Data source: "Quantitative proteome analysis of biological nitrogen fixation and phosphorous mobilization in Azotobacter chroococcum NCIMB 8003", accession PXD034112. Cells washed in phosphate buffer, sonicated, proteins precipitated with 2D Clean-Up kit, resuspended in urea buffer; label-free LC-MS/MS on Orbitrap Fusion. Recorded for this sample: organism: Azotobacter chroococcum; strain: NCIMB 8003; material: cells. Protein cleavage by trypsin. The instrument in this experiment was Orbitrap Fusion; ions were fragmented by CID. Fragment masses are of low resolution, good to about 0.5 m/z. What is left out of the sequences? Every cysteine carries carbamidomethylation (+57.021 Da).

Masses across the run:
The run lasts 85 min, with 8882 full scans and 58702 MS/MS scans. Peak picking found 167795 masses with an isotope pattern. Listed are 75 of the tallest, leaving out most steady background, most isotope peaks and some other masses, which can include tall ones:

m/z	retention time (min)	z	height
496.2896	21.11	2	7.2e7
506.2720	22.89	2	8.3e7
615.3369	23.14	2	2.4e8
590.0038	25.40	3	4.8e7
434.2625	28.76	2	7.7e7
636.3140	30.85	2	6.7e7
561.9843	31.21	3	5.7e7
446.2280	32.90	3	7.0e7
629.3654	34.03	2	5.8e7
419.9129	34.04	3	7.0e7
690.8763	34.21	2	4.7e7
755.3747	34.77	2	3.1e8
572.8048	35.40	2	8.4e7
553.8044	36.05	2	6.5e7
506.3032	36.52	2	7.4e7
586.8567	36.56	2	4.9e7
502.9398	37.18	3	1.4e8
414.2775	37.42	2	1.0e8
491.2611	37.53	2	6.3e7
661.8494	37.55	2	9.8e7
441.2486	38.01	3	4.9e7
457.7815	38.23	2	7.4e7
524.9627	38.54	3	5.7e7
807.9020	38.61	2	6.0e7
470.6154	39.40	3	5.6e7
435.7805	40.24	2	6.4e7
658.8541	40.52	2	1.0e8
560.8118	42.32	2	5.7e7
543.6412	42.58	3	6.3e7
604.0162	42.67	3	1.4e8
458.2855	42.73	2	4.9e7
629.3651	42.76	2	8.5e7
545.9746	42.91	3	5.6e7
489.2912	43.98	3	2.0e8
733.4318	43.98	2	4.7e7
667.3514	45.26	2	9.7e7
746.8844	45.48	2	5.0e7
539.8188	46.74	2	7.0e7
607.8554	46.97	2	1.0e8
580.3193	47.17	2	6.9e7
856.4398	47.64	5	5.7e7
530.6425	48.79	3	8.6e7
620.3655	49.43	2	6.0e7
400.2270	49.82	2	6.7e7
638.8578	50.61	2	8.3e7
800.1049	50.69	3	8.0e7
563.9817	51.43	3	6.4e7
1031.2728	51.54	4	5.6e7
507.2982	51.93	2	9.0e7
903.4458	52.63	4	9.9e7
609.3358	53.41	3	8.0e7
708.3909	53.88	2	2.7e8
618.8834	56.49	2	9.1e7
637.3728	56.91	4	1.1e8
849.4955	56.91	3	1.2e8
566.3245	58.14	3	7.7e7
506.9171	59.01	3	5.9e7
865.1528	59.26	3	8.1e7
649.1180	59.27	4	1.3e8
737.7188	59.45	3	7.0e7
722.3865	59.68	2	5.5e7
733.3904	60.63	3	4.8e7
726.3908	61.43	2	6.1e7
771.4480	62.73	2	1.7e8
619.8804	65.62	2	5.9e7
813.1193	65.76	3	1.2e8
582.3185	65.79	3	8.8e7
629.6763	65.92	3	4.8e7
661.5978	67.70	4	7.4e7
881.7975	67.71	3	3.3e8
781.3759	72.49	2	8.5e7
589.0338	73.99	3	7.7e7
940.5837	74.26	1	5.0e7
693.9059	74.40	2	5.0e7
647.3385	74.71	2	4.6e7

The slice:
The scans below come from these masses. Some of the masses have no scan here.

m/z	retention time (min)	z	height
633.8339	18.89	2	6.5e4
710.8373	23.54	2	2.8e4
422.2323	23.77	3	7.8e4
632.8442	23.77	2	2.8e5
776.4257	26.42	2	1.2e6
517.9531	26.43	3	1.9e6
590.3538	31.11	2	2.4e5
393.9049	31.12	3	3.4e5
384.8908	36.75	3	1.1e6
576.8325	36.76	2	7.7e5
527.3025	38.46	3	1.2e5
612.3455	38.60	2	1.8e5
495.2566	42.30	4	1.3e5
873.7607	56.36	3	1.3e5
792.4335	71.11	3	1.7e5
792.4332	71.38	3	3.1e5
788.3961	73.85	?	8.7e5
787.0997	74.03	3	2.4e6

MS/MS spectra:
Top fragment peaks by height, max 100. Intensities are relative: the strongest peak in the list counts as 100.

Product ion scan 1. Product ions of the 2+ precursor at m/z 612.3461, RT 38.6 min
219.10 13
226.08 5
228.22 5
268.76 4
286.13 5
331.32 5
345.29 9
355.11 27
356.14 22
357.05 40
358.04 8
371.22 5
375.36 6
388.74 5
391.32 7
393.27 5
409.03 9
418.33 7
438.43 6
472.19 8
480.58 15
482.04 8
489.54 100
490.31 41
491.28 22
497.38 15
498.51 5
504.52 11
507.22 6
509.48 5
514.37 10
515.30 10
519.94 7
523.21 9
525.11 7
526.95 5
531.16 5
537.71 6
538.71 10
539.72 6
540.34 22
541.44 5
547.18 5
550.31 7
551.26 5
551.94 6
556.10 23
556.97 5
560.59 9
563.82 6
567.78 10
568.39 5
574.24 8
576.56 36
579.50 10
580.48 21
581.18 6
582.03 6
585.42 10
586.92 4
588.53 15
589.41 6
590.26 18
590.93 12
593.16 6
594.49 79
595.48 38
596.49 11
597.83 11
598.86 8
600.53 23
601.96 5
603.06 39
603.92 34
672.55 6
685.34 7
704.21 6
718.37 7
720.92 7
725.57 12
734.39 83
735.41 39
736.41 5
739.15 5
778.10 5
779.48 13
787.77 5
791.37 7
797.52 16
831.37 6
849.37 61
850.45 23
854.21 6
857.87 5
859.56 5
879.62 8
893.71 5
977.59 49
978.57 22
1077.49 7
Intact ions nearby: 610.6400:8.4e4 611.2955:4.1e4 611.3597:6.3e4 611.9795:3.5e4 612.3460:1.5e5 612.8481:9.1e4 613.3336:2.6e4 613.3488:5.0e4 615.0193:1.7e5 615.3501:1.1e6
Best match: FVKDPYEVVK [very high]
Explained peaks: a2 at 219.10, y2-H2O at 228.22, y3 at 345.29, b3 at 375.36, y8^2 at 489.54, precursor-H2O^2 at 603.06, y6 at 734.39, y6 iso1 at 735.41, y7-H2O at 831.37, y7 at 849.37, y7 iso1 at 850.45, y8 at 977.59

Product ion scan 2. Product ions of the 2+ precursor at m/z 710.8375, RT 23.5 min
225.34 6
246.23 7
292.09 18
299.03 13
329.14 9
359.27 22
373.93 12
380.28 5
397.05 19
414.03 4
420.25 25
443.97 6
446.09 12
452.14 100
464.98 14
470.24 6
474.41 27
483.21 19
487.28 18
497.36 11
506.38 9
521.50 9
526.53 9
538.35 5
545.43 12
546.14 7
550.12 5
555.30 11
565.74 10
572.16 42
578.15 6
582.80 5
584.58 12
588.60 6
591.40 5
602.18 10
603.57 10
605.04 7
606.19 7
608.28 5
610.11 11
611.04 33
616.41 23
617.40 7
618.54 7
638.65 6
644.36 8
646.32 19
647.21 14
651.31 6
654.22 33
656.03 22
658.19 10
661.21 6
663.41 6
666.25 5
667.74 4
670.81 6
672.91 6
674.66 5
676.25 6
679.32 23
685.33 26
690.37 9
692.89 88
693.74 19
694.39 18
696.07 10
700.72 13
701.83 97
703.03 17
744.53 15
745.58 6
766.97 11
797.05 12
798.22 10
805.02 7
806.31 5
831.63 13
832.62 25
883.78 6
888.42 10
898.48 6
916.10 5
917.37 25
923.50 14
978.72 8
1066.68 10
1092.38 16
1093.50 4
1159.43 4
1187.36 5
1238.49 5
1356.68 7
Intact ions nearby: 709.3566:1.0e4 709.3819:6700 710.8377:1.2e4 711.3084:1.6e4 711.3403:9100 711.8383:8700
Best match: EAQNM(ox)SQEQLAR [very high]
Explained peaks: y2 at 246.23, b3 at 329.14, y3 at 359.27, y4-NH3 at 470.24, y4 at 487.28, b5-H2O at 572.16, y10^2 at 611.04, y5 at 616.41, y5 iso1 at 617.40, y11^2 at 646.32, precursor-H2O^2 at 701.83, y6 at 744.53, y6 iso1 at 745.58, b8-NH3 at 917.37

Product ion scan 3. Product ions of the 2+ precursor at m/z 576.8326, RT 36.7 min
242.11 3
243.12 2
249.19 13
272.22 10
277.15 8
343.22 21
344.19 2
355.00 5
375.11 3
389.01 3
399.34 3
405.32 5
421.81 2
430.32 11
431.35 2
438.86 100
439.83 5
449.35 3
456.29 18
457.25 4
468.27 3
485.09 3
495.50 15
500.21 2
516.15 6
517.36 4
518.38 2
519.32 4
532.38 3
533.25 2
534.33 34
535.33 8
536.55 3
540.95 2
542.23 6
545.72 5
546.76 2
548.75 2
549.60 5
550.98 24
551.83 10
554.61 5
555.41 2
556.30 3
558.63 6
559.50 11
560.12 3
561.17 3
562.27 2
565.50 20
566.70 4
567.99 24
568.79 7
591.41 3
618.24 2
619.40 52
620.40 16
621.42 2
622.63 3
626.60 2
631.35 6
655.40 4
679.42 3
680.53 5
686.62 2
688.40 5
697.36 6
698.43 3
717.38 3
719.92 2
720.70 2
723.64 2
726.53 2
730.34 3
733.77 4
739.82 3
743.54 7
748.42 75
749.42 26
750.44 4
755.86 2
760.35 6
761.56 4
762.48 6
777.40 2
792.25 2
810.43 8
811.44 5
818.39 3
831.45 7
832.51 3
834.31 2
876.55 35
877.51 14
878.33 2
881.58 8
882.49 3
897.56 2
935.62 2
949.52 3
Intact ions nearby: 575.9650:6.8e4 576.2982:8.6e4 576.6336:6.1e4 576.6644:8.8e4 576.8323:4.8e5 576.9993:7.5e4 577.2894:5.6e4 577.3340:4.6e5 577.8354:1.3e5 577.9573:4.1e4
Best match: YIKEYLAPR [low]; YLKEYLAPR [low]
Explained peaks under the best match: a2 at 249.19, y2 at 272.22, b2 at 277.15, y3 at 343.22, b3 at 405.32, y7^2 at 438.86, y4 at 456.29, y4 iso1 at 457.25, y8^2 at 495.50, b4 at 534.33, b4 iso1 at 535.33, precursor-H2O^2 at 567.99, y5 at 619.40, y5 iso1 at 620.40, b5-H2O at 679.42, b5 at 697.36, b5 iso1 at 698.43, y6 at 748.42, y6 iso1 at 749.42, b6 at 810.43, b6 iso1 at 811.44, y7 at 876.55, y7 iso1 at 877.51, b7 at 881.58, b7 iso1 at 882.49

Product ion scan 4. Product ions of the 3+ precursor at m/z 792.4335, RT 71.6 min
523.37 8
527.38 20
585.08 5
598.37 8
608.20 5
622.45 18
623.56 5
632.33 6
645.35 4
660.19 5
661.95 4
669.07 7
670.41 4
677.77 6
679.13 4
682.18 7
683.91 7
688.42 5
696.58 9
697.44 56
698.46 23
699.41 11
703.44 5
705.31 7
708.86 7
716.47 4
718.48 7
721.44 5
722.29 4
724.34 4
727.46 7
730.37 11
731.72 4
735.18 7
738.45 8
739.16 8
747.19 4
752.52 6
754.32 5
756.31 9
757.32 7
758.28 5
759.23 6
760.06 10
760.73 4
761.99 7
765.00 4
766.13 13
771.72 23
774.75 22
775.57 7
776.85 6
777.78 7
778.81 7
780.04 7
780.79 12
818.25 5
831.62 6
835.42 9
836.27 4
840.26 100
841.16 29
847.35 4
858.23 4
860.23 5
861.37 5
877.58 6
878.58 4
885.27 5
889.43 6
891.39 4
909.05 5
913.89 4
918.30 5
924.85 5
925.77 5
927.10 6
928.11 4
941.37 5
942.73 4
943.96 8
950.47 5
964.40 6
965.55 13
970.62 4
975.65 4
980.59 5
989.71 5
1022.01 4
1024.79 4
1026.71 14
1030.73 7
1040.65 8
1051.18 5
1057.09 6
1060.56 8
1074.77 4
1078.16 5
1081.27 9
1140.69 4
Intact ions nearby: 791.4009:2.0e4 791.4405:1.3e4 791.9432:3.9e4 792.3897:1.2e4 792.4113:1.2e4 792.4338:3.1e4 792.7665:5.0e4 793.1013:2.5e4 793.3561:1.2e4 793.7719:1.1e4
Best match: VAKDLGIPEEVM(ox)LENVVFTGAK [high]
Explained peaks: y5 at 523.37, b5 at 527.38, y6 at 622.45, y6 iso1 at 623.56, b7 at 697.44, b7 iso1 at 698.46, y7 at 721.44, y8 at 835.42, y8 iso1 at 836.27, y15^2 at 840.26

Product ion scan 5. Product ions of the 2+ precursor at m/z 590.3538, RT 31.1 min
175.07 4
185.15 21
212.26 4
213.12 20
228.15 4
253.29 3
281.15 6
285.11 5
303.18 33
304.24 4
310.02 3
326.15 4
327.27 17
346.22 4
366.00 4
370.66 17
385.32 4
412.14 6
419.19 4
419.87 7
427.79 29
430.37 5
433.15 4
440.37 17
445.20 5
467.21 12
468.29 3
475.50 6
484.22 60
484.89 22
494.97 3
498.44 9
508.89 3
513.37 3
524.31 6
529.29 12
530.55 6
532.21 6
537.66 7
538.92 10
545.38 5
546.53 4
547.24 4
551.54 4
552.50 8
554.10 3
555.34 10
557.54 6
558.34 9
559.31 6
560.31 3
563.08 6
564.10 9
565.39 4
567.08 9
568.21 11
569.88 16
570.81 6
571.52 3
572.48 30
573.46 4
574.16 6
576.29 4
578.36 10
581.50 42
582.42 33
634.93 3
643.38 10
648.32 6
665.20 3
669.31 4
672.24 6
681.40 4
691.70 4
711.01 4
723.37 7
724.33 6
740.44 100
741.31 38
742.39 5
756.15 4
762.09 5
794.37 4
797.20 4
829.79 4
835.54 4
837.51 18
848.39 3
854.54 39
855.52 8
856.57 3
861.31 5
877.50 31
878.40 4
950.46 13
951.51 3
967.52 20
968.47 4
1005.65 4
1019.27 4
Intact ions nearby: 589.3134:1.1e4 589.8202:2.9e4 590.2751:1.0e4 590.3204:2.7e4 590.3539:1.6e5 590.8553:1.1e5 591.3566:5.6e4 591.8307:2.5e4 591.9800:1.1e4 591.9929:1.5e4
Best match: LVLNPNPEKR [high]
Explained peaks: y1 at 175.07, a2 at 185.15, b2 at 213.12, y2 at 303.18, y6^2 at 370.66, y7^2 at 427.79, b4 at 440.37, y8^2 at 484.22, y4 at 529.29, precursor-H2O^2 at 581.50, y5 at 643.38, y6-NH3 at 723.37, y6 at 740.44, y6 iso1 at 741.31, y7-NH3 at 837.51, y7 at 854.54, y7 iso1 at 855.52, b8 at 877.50, b8 iso1 at 878.40, y8-NH3 at 950.46, y8-NH3 iso1 at 951.51, y8 at 967.52, y8 iso1 at 968.47, b9 at 1005.65

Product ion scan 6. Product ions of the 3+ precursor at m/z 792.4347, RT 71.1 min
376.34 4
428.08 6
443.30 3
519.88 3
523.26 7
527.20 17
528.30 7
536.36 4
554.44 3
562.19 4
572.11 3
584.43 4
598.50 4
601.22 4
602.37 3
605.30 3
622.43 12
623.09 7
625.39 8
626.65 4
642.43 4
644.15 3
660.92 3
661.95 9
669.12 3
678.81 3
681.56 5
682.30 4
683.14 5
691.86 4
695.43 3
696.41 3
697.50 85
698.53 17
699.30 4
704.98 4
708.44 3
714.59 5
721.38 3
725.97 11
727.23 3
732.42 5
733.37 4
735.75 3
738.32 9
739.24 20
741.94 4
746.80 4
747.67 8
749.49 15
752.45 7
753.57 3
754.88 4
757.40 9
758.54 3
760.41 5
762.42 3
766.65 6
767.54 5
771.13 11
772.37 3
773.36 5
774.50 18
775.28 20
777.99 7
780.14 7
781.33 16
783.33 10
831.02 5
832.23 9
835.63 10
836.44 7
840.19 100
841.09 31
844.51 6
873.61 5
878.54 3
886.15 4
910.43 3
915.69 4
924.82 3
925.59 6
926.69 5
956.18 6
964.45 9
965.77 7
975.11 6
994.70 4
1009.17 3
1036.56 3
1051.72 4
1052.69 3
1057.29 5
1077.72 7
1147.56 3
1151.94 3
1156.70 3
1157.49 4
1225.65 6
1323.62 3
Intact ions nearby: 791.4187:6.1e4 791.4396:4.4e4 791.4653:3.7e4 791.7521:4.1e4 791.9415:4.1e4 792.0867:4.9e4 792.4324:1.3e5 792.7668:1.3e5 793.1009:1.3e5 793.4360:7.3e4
The same precursor as scan 4. The peaks in common include that scan's b7, y5, y6, y7, y8 and y15^2.
Best match: VAKDLGIPEEVM(ox)LENVVFTGAK [very high]
Explained peaks: y4 at 376.34, y5 at 523.26, b5 or b10^2 at 527.20, b6 at 584.43, y6 at 622.43, b7 at 697.50, b7 iso1 at 698.53, y7 at 721.38, b14^2 at 771.13, y8 at 835.63, y8 iso1 at 836.44, y15^2 at 840.19, y9 at 964.45, y10 at 1077.72

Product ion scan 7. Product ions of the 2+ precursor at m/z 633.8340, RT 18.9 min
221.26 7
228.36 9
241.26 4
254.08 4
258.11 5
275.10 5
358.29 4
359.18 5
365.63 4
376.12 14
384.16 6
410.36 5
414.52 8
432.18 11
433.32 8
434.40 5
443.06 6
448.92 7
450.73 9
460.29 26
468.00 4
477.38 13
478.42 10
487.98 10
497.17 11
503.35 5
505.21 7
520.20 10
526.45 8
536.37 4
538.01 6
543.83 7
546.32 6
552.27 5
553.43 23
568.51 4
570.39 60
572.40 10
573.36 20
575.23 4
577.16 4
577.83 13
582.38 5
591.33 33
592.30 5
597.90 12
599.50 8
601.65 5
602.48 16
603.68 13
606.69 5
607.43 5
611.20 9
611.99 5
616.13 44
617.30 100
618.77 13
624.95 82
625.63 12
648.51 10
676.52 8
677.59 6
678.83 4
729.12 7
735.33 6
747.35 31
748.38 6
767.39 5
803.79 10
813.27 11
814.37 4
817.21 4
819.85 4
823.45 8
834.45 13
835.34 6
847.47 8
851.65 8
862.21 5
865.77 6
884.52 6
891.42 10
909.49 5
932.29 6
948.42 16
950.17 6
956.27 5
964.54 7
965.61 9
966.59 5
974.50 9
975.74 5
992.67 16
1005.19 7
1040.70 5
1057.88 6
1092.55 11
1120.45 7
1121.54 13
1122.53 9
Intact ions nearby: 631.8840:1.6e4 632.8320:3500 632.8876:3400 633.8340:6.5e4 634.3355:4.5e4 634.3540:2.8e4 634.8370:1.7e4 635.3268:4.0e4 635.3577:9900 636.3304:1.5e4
Best match: LNREYASGTQK [very high]
Explained peaks: y2 at 275.10, y3-H2O at 358.29, y3-NH3 at 359.18, y3 at 376.12, b3 at 384.16, y5-NH3 at 503.35, y5 at 520.20, y6-H2O at 573.36, y6 at 591.33, y6 iso1 at 592.30, precursor-H2O^2 at 624.95, b6 at 747.35, b6 iso1 at 748.38, b7 at 834.45, b7 iso1 at 835.34, b8 at 891.42, a9 at 964.54, b9-H2O at 974.50, a10 at 1092.55

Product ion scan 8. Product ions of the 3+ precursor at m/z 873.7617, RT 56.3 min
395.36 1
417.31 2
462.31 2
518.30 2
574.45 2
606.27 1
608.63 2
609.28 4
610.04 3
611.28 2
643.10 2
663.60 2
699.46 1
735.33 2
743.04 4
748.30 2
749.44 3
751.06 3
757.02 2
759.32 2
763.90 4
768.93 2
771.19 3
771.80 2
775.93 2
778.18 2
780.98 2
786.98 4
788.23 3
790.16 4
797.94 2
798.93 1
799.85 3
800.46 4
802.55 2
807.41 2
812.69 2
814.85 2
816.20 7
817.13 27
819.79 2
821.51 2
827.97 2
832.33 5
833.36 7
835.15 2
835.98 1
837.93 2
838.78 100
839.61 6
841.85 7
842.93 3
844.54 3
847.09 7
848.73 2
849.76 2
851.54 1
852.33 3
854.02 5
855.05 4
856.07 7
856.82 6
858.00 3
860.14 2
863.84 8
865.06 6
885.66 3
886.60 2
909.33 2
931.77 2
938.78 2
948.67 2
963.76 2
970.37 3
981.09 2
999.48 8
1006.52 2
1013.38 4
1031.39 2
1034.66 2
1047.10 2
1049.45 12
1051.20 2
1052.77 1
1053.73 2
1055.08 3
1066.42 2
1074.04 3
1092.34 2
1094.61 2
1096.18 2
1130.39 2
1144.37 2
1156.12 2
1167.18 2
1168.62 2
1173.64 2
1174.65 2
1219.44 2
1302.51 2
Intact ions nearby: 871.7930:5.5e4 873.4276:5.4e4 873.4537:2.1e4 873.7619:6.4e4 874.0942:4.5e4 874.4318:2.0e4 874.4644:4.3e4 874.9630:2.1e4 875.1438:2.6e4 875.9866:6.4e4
Best match: unidentified

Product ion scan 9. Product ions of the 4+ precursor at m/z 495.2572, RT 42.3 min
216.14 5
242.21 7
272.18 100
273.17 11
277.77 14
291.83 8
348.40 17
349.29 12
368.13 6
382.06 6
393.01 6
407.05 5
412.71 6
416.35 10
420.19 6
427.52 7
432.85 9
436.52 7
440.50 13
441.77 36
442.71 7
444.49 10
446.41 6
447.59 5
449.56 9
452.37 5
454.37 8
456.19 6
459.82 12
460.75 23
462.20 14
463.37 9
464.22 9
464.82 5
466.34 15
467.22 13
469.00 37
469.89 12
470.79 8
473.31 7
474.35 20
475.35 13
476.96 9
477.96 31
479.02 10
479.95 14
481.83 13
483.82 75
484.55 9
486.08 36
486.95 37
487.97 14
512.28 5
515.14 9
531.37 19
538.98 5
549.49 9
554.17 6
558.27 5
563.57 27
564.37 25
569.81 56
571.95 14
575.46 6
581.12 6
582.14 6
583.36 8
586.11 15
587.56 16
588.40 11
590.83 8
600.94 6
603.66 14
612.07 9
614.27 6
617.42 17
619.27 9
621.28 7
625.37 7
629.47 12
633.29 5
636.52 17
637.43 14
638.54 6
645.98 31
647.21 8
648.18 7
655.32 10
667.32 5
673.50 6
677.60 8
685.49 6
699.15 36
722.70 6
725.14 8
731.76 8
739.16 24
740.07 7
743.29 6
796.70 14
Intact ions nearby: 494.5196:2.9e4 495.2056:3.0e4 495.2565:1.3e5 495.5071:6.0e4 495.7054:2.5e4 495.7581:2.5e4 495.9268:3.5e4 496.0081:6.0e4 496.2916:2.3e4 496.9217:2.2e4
Best match: LKQLVDEGHVNGWDDPR [high]
Explained peaks: y2 at 272.18, b4-NH3 or y12^3 at 466.34, y8^2 at 479.95, b15^3 at 569.81, b11^2 at 617.42, b12^2 at 645.98, y12^2 at 699.15, b13^2 at 739.16

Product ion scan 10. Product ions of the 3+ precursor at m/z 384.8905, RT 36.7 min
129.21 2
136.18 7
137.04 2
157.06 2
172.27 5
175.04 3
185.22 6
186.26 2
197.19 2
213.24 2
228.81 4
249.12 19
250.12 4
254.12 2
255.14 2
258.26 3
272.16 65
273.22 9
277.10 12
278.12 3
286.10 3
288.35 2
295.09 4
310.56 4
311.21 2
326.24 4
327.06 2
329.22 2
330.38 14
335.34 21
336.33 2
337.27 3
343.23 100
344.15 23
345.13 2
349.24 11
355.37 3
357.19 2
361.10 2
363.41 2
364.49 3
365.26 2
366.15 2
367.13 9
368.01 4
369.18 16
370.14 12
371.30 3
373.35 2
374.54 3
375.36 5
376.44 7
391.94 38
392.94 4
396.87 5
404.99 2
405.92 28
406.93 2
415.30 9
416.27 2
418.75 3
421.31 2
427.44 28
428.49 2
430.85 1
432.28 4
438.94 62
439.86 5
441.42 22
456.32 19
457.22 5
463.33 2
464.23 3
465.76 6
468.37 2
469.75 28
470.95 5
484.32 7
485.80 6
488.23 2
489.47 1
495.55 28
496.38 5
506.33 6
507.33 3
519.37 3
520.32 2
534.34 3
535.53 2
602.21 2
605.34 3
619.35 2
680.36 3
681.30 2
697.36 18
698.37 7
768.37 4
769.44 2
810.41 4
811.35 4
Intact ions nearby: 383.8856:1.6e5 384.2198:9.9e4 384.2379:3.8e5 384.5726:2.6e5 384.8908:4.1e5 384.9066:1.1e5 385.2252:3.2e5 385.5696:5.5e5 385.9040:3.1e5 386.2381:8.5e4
Best match: YIKEYLAPR [low]; YLKEYLAPR [low]
Explained peaks under the best match: y1 at 175.04, a2 at 249.12, y2 at 272.16, b2 at 277.10, y3 at 343.23, b5^2 at 349.24, b6^2 at 405.92, y7^2 at 438.94, b7^2 at 441.42, y4 at 456.32, y4 iso1 at 457.22, y8^2 at 495.55, b4 at 534.34, y5 at 619.35, b5 at 697.36, b5 iso1 at 698.37, b6 at 810.41

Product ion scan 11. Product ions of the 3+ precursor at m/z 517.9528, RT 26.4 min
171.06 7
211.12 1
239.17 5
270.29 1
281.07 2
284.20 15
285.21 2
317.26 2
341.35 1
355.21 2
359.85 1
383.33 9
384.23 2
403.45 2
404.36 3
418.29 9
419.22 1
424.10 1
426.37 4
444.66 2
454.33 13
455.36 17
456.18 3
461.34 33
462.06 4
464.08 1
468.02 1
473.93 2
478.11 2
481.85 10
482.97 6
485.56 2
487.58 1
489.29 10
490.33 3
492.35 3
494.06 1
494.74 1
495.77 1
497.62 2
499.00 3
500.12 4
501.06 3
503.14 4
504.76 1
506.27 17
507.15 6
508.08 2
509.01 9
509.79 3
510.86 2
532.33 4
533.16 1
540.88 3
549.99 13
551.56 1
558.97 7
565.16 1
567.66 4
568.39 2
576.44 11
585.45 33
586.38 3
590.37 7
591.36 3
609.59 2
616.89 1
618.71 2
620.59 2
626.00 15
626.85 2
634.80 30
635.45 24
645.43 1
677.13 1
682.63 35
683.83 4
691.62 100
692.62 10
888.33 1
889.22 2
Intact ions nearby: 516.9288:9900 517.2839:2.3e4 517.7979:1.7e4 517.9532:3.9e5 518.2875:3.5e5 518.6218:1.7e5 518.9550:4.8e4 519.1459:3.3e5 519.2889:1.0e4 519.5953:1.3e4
Best match: AVIVADHQQTATAAR [very high]
Explained peaks: b2 at 171.06, b3 at 284.20, b4 at 383.33, b4 iso1 at 384.23, y4 at 418.29, y4 iso1 at 419.22, a5 at 426.37, b5 at 454.33, y13^3 at 461.34, b9^2 at 481.85, y5 at 489.29, y5 iso1 at 490.33, y9^2 at 492.35, b10^2 at 532.33, y10^2 at 549.99, y11-H2O^2 at 576.44, y11^2 at 585.45, y6 at 590.37, y6 iso1 at 591.36, y12-H2O^2 at 626.00, y12^2 at 634.80, y13-H2O^2 at 682.63, y13^2 at 691.62

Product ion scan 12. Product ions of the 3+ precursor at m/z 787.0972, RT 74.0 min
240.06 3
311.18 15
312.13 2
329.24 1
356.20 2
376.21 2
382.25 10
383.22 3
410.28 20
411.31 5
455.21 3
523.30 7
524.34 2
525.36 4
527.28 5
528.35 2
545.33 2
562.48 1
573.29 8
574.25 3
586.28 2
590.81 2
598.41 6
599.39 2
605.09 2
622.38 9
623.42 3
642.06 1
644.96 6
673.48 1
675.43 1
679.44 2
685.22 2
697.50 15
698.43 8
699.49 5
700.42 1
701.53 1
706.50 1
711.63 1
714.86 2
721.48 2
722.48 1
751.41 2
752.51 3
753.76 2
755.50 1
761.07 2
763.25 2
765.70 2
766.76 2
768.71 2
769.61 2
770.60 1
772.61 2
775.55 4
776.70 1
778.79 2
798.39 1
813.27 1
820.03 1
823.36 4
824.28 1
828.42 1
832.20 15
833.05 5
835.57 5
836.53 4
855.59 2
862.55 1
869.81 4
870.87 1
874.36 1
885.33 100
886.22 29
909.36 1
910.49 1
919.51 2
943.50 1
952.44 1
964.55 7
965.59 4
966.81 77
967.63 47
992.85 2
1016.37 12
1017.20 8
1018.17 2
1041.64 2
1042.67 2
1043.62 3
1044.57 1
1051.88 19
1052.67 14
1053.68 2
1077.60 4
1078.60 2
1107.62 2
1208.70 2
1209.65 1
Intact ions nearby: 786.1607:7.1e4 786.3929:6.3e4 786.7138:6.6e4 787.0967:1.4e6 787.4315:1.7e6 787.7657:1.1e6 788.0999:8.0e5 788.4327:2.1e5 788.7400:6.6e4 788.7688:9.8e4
Relative to scan 4, this peptide measures about 16.01 Da lighter. The peaks in common include that scan's b5, b7, y5, y6, y7 and y8. Moved by the same mass, divided by the ion's charge: that scan's y15^2 to 832.20.
Best match: VAKDLGIPEEVMLENVVFTGAK [high]
Explained peaks: y4 at 376.21, y5 at 523.30, y5 iso1 at 524.34, b5 at 527.28, b5 iso1 at 528.35, y6 at 622.38, y6 iso1 at 623.42, b7 at 697.50, y7 at 721.48, y15^2 at 832.20, y8 at 835.57, y9 at 964.55, y9 iso1 at 965.59, y10 at 1077.60, y10 iso1 at 1078.60

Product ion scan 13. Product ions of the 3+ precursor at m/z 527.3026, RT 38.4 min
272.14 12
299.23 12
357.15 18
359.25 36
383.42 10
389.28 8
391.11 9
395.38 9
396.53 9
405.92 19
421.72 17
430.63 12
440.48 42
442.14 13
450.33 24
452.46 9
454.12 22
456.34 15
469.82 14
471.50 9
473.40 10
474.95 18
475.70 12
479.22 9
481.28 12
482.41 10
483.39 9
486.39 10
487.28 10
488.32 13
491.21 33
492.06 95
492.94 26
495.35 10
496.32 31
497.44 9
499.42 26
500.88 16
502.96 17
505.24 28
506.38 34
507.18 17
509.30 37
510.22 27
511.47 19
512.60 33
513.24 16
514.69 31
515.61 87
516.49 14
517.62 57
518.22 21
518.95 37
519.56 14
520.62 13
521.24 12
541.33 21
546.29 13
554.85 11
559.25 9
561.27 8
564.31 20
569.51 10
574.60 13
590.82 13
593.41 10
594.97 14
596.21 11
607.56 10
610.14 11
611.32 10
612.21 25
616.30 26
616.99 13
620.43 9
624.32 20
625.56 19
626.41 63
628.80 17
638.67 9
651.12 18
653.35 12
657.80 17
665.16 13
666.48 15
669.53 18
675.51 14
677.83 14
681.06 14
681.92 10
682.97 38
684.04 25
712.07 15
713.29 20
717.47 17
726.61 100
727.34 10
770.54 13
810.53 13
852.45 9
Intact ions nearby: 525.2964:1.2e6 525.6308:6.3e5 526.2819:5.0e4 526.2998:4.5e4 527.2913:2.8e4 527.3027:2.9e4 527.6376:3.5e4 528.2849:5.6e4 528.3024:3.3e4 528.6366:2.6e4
Best match: KSLAVGLTWQHPSR [high]; KSIAVGLTWQHPSR [very low]
Explained peaks under the best match: y3 at 359.25, b12^3 at 440.48, y7^2 at 456.34, y4 at 496.32, y4 iso1 at 497.44, b5 at 499.42, y8^2 at 512.60, y9^2 at 541.33, y10^2 at 590.82, y5 at 624.32, y11^2 at 626.41, b7 at 669.53, y12^2 at 682.97, y13^2 at 726.61, b8 at 770.54, y6 at 810.53

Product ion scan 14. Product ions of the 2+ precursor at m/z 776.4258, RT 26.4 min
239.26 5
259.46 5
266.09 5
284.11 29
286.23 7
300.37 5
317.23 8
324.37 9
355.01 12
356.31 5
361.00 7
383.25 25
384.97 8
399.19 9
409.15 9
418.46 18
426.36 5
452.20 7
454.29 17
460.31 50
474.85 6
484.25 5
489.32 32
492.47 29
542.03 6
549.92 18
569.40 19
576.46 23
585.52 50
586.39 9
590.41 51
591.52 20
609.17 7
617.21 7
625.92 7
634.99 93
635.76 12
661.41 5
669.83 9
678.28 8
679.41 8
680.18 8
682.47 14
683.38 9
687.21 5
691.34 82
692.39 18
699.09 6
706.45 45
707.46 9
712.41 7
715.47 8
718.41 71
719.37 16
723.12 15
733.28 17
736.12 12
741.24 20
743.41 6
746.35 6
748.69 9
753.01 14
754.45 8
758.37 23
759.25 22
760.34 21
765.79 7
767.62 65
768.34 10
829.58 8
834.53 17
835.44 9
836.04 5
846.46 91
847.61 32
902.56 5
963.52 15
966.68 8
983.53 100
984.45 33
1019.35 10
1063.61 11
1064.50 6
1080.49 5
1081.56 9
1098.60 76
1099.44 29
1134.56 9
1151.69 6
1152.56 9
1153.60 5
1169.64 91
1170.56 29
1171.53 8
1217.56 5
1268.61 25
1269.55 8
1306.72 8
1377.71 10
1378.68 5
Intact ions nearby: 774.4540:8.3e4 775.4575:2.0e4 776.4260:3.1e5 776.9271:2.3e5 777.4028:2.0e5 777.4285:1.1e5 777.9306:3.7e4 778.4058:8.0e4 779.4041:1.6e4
The same neutral mass as scan 11, at another charge and at about the same time. The peaks in common include scan 11's b5, y5, y6, y9^2, y10^2, y11^2, y12^2 and y13^2.
Best match: AVIVADHQQTATAAR [very high]
Explained peaks: b3-H2O at 266.09, b3 at 284.11, y3 at 317.23, b4 at 383.25, a5 at 426.36, b5 at 454.29, y5 at 489.32, y9^2 at 492.47, y10^2 at 549.92, b6 at 569.40, y11^2 at 585.52, y6 at 590.41, y6 iso1 at 591.52, y12-H2O^2 at 625.92, y12^2 at 634.99, y13^2 at 691.34, b7 at 706.45, b7 iso1 at 707.46, y7 at 718.41, y7 iso1 at 719.37, precursor-H2O^2 at 767.62, b8 at 834.53, b8 iso1 at 835.44, y8 at 846.46, y8 iso1 at 847.61, y9 at 983.53, y9 iso1 at 984.45, b10 at 1063.61, b10 iso1 at 1064.50, y10-H2O at 1080.49, y10-NH3 at 1081.56, y10 at 1098.60, y10 iso1 at 1099.44, b11 at 1134.56, y11-H2O at 1151.69, y11-NH3 at 1152.56, y11-NH3 iso1 at 1153.60, y11 at 1169.64, y11 iso1 at 1170.56, b12-H2O at 1217.56, y12 at 1268.61, y12 iso1 at 1269.55, b13 at 1306.72, b14 at 1377.71, b14 iso1 at 1378.68

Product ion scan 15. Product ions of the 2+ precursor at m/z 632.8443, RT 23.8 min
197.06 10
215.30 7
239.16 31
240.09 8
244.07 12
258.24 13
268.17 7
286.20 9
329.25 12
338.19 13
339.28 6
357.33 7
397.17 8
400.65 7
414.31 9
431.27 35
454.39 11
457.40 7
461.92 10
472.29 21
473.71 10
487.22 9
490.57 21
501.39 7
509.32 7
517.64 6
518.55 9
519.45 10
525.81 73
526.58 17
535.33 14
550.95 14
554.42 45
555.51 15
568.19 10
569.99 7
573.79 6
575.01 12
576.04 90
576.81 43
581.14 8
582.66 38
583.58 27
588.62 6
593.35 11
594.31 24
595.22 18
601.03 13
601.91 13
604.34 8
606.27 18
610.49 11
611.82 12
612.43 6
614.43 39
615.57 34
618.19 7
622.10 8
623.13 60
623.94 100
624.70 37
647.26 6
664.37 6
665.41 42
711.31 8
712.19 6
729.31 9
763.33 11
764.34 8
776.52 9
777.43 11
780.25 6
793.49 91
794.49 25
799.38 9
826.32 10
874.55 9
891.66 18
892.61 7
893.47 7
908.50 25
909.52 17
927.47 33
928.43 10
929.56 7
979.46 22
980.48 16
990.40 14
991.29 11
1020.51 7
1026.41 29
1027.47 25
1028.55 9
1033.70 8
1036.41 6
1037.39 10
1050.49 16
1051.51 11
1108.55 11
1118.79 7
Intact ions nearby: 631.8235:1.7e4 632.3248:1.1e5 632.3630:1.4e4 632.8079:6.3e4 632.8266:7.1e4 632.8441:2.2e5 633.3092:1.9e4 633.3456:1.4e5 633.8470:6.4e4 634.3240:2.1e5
Best match: LTAADQAYRQK [very high]
Explained peaks: b2 at 215.30, a3 at 258.24, b3-H2O at 268.17, b3 at 286.20, a4 at 329.25, b4 at 357.33, y6^2 at 397.17, y3-NH3 at 414.31, y3 at 431.27, b5 at 472.29, y9^2 at 525.81, y4 at 594.31, precursor-H2O^2 at 623.94, y5 at 665.41, y6 at 793.49, y6 iso1 at 794.49, y7 at 908.50, y7 iso1 at 909.52, y8 at 979.46, y8 iso1 at 980.48, y9 at 1050.49, y9 iso1 at 1051.51

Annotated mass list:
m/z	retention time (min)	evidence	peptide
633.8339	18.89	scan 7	LNREYASGTQK
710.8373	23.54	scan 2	EAQNM(ox)SQEQLAR
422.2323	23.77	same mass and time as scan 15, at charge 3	LTAADQAYRQK
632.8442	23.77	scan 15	LTAADQAYRQK
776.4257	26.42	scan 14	AVIVADHQQTATAAR
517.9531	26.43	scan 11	AVIVADHQQTATAAR
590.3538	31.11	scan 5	LVLNPNPEKR
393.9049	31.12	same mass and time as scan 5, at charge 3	LVLNPNPEKR
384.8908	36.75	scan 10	YIKEYLAPR (I or L uncertain)
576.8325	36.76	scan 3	YIKEYLAPR (I or L uncertain)
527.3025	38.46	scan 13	KSLAVGLTWQHPSR
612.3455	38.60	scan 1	FVKDPYEVVK
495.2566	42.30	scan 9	LKQLVDEGHVNGWDDPR
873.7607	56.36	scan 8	unknown
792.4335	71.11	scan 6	VAKDLGIPEEVM(ox)LENVVFTGAK
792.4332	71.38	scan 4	VAKDLGIPEEVM(ox)LENVVFTGAK
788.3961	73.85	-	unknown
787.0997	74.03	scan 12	VAKDLGIPEEVMLENVVFTGAK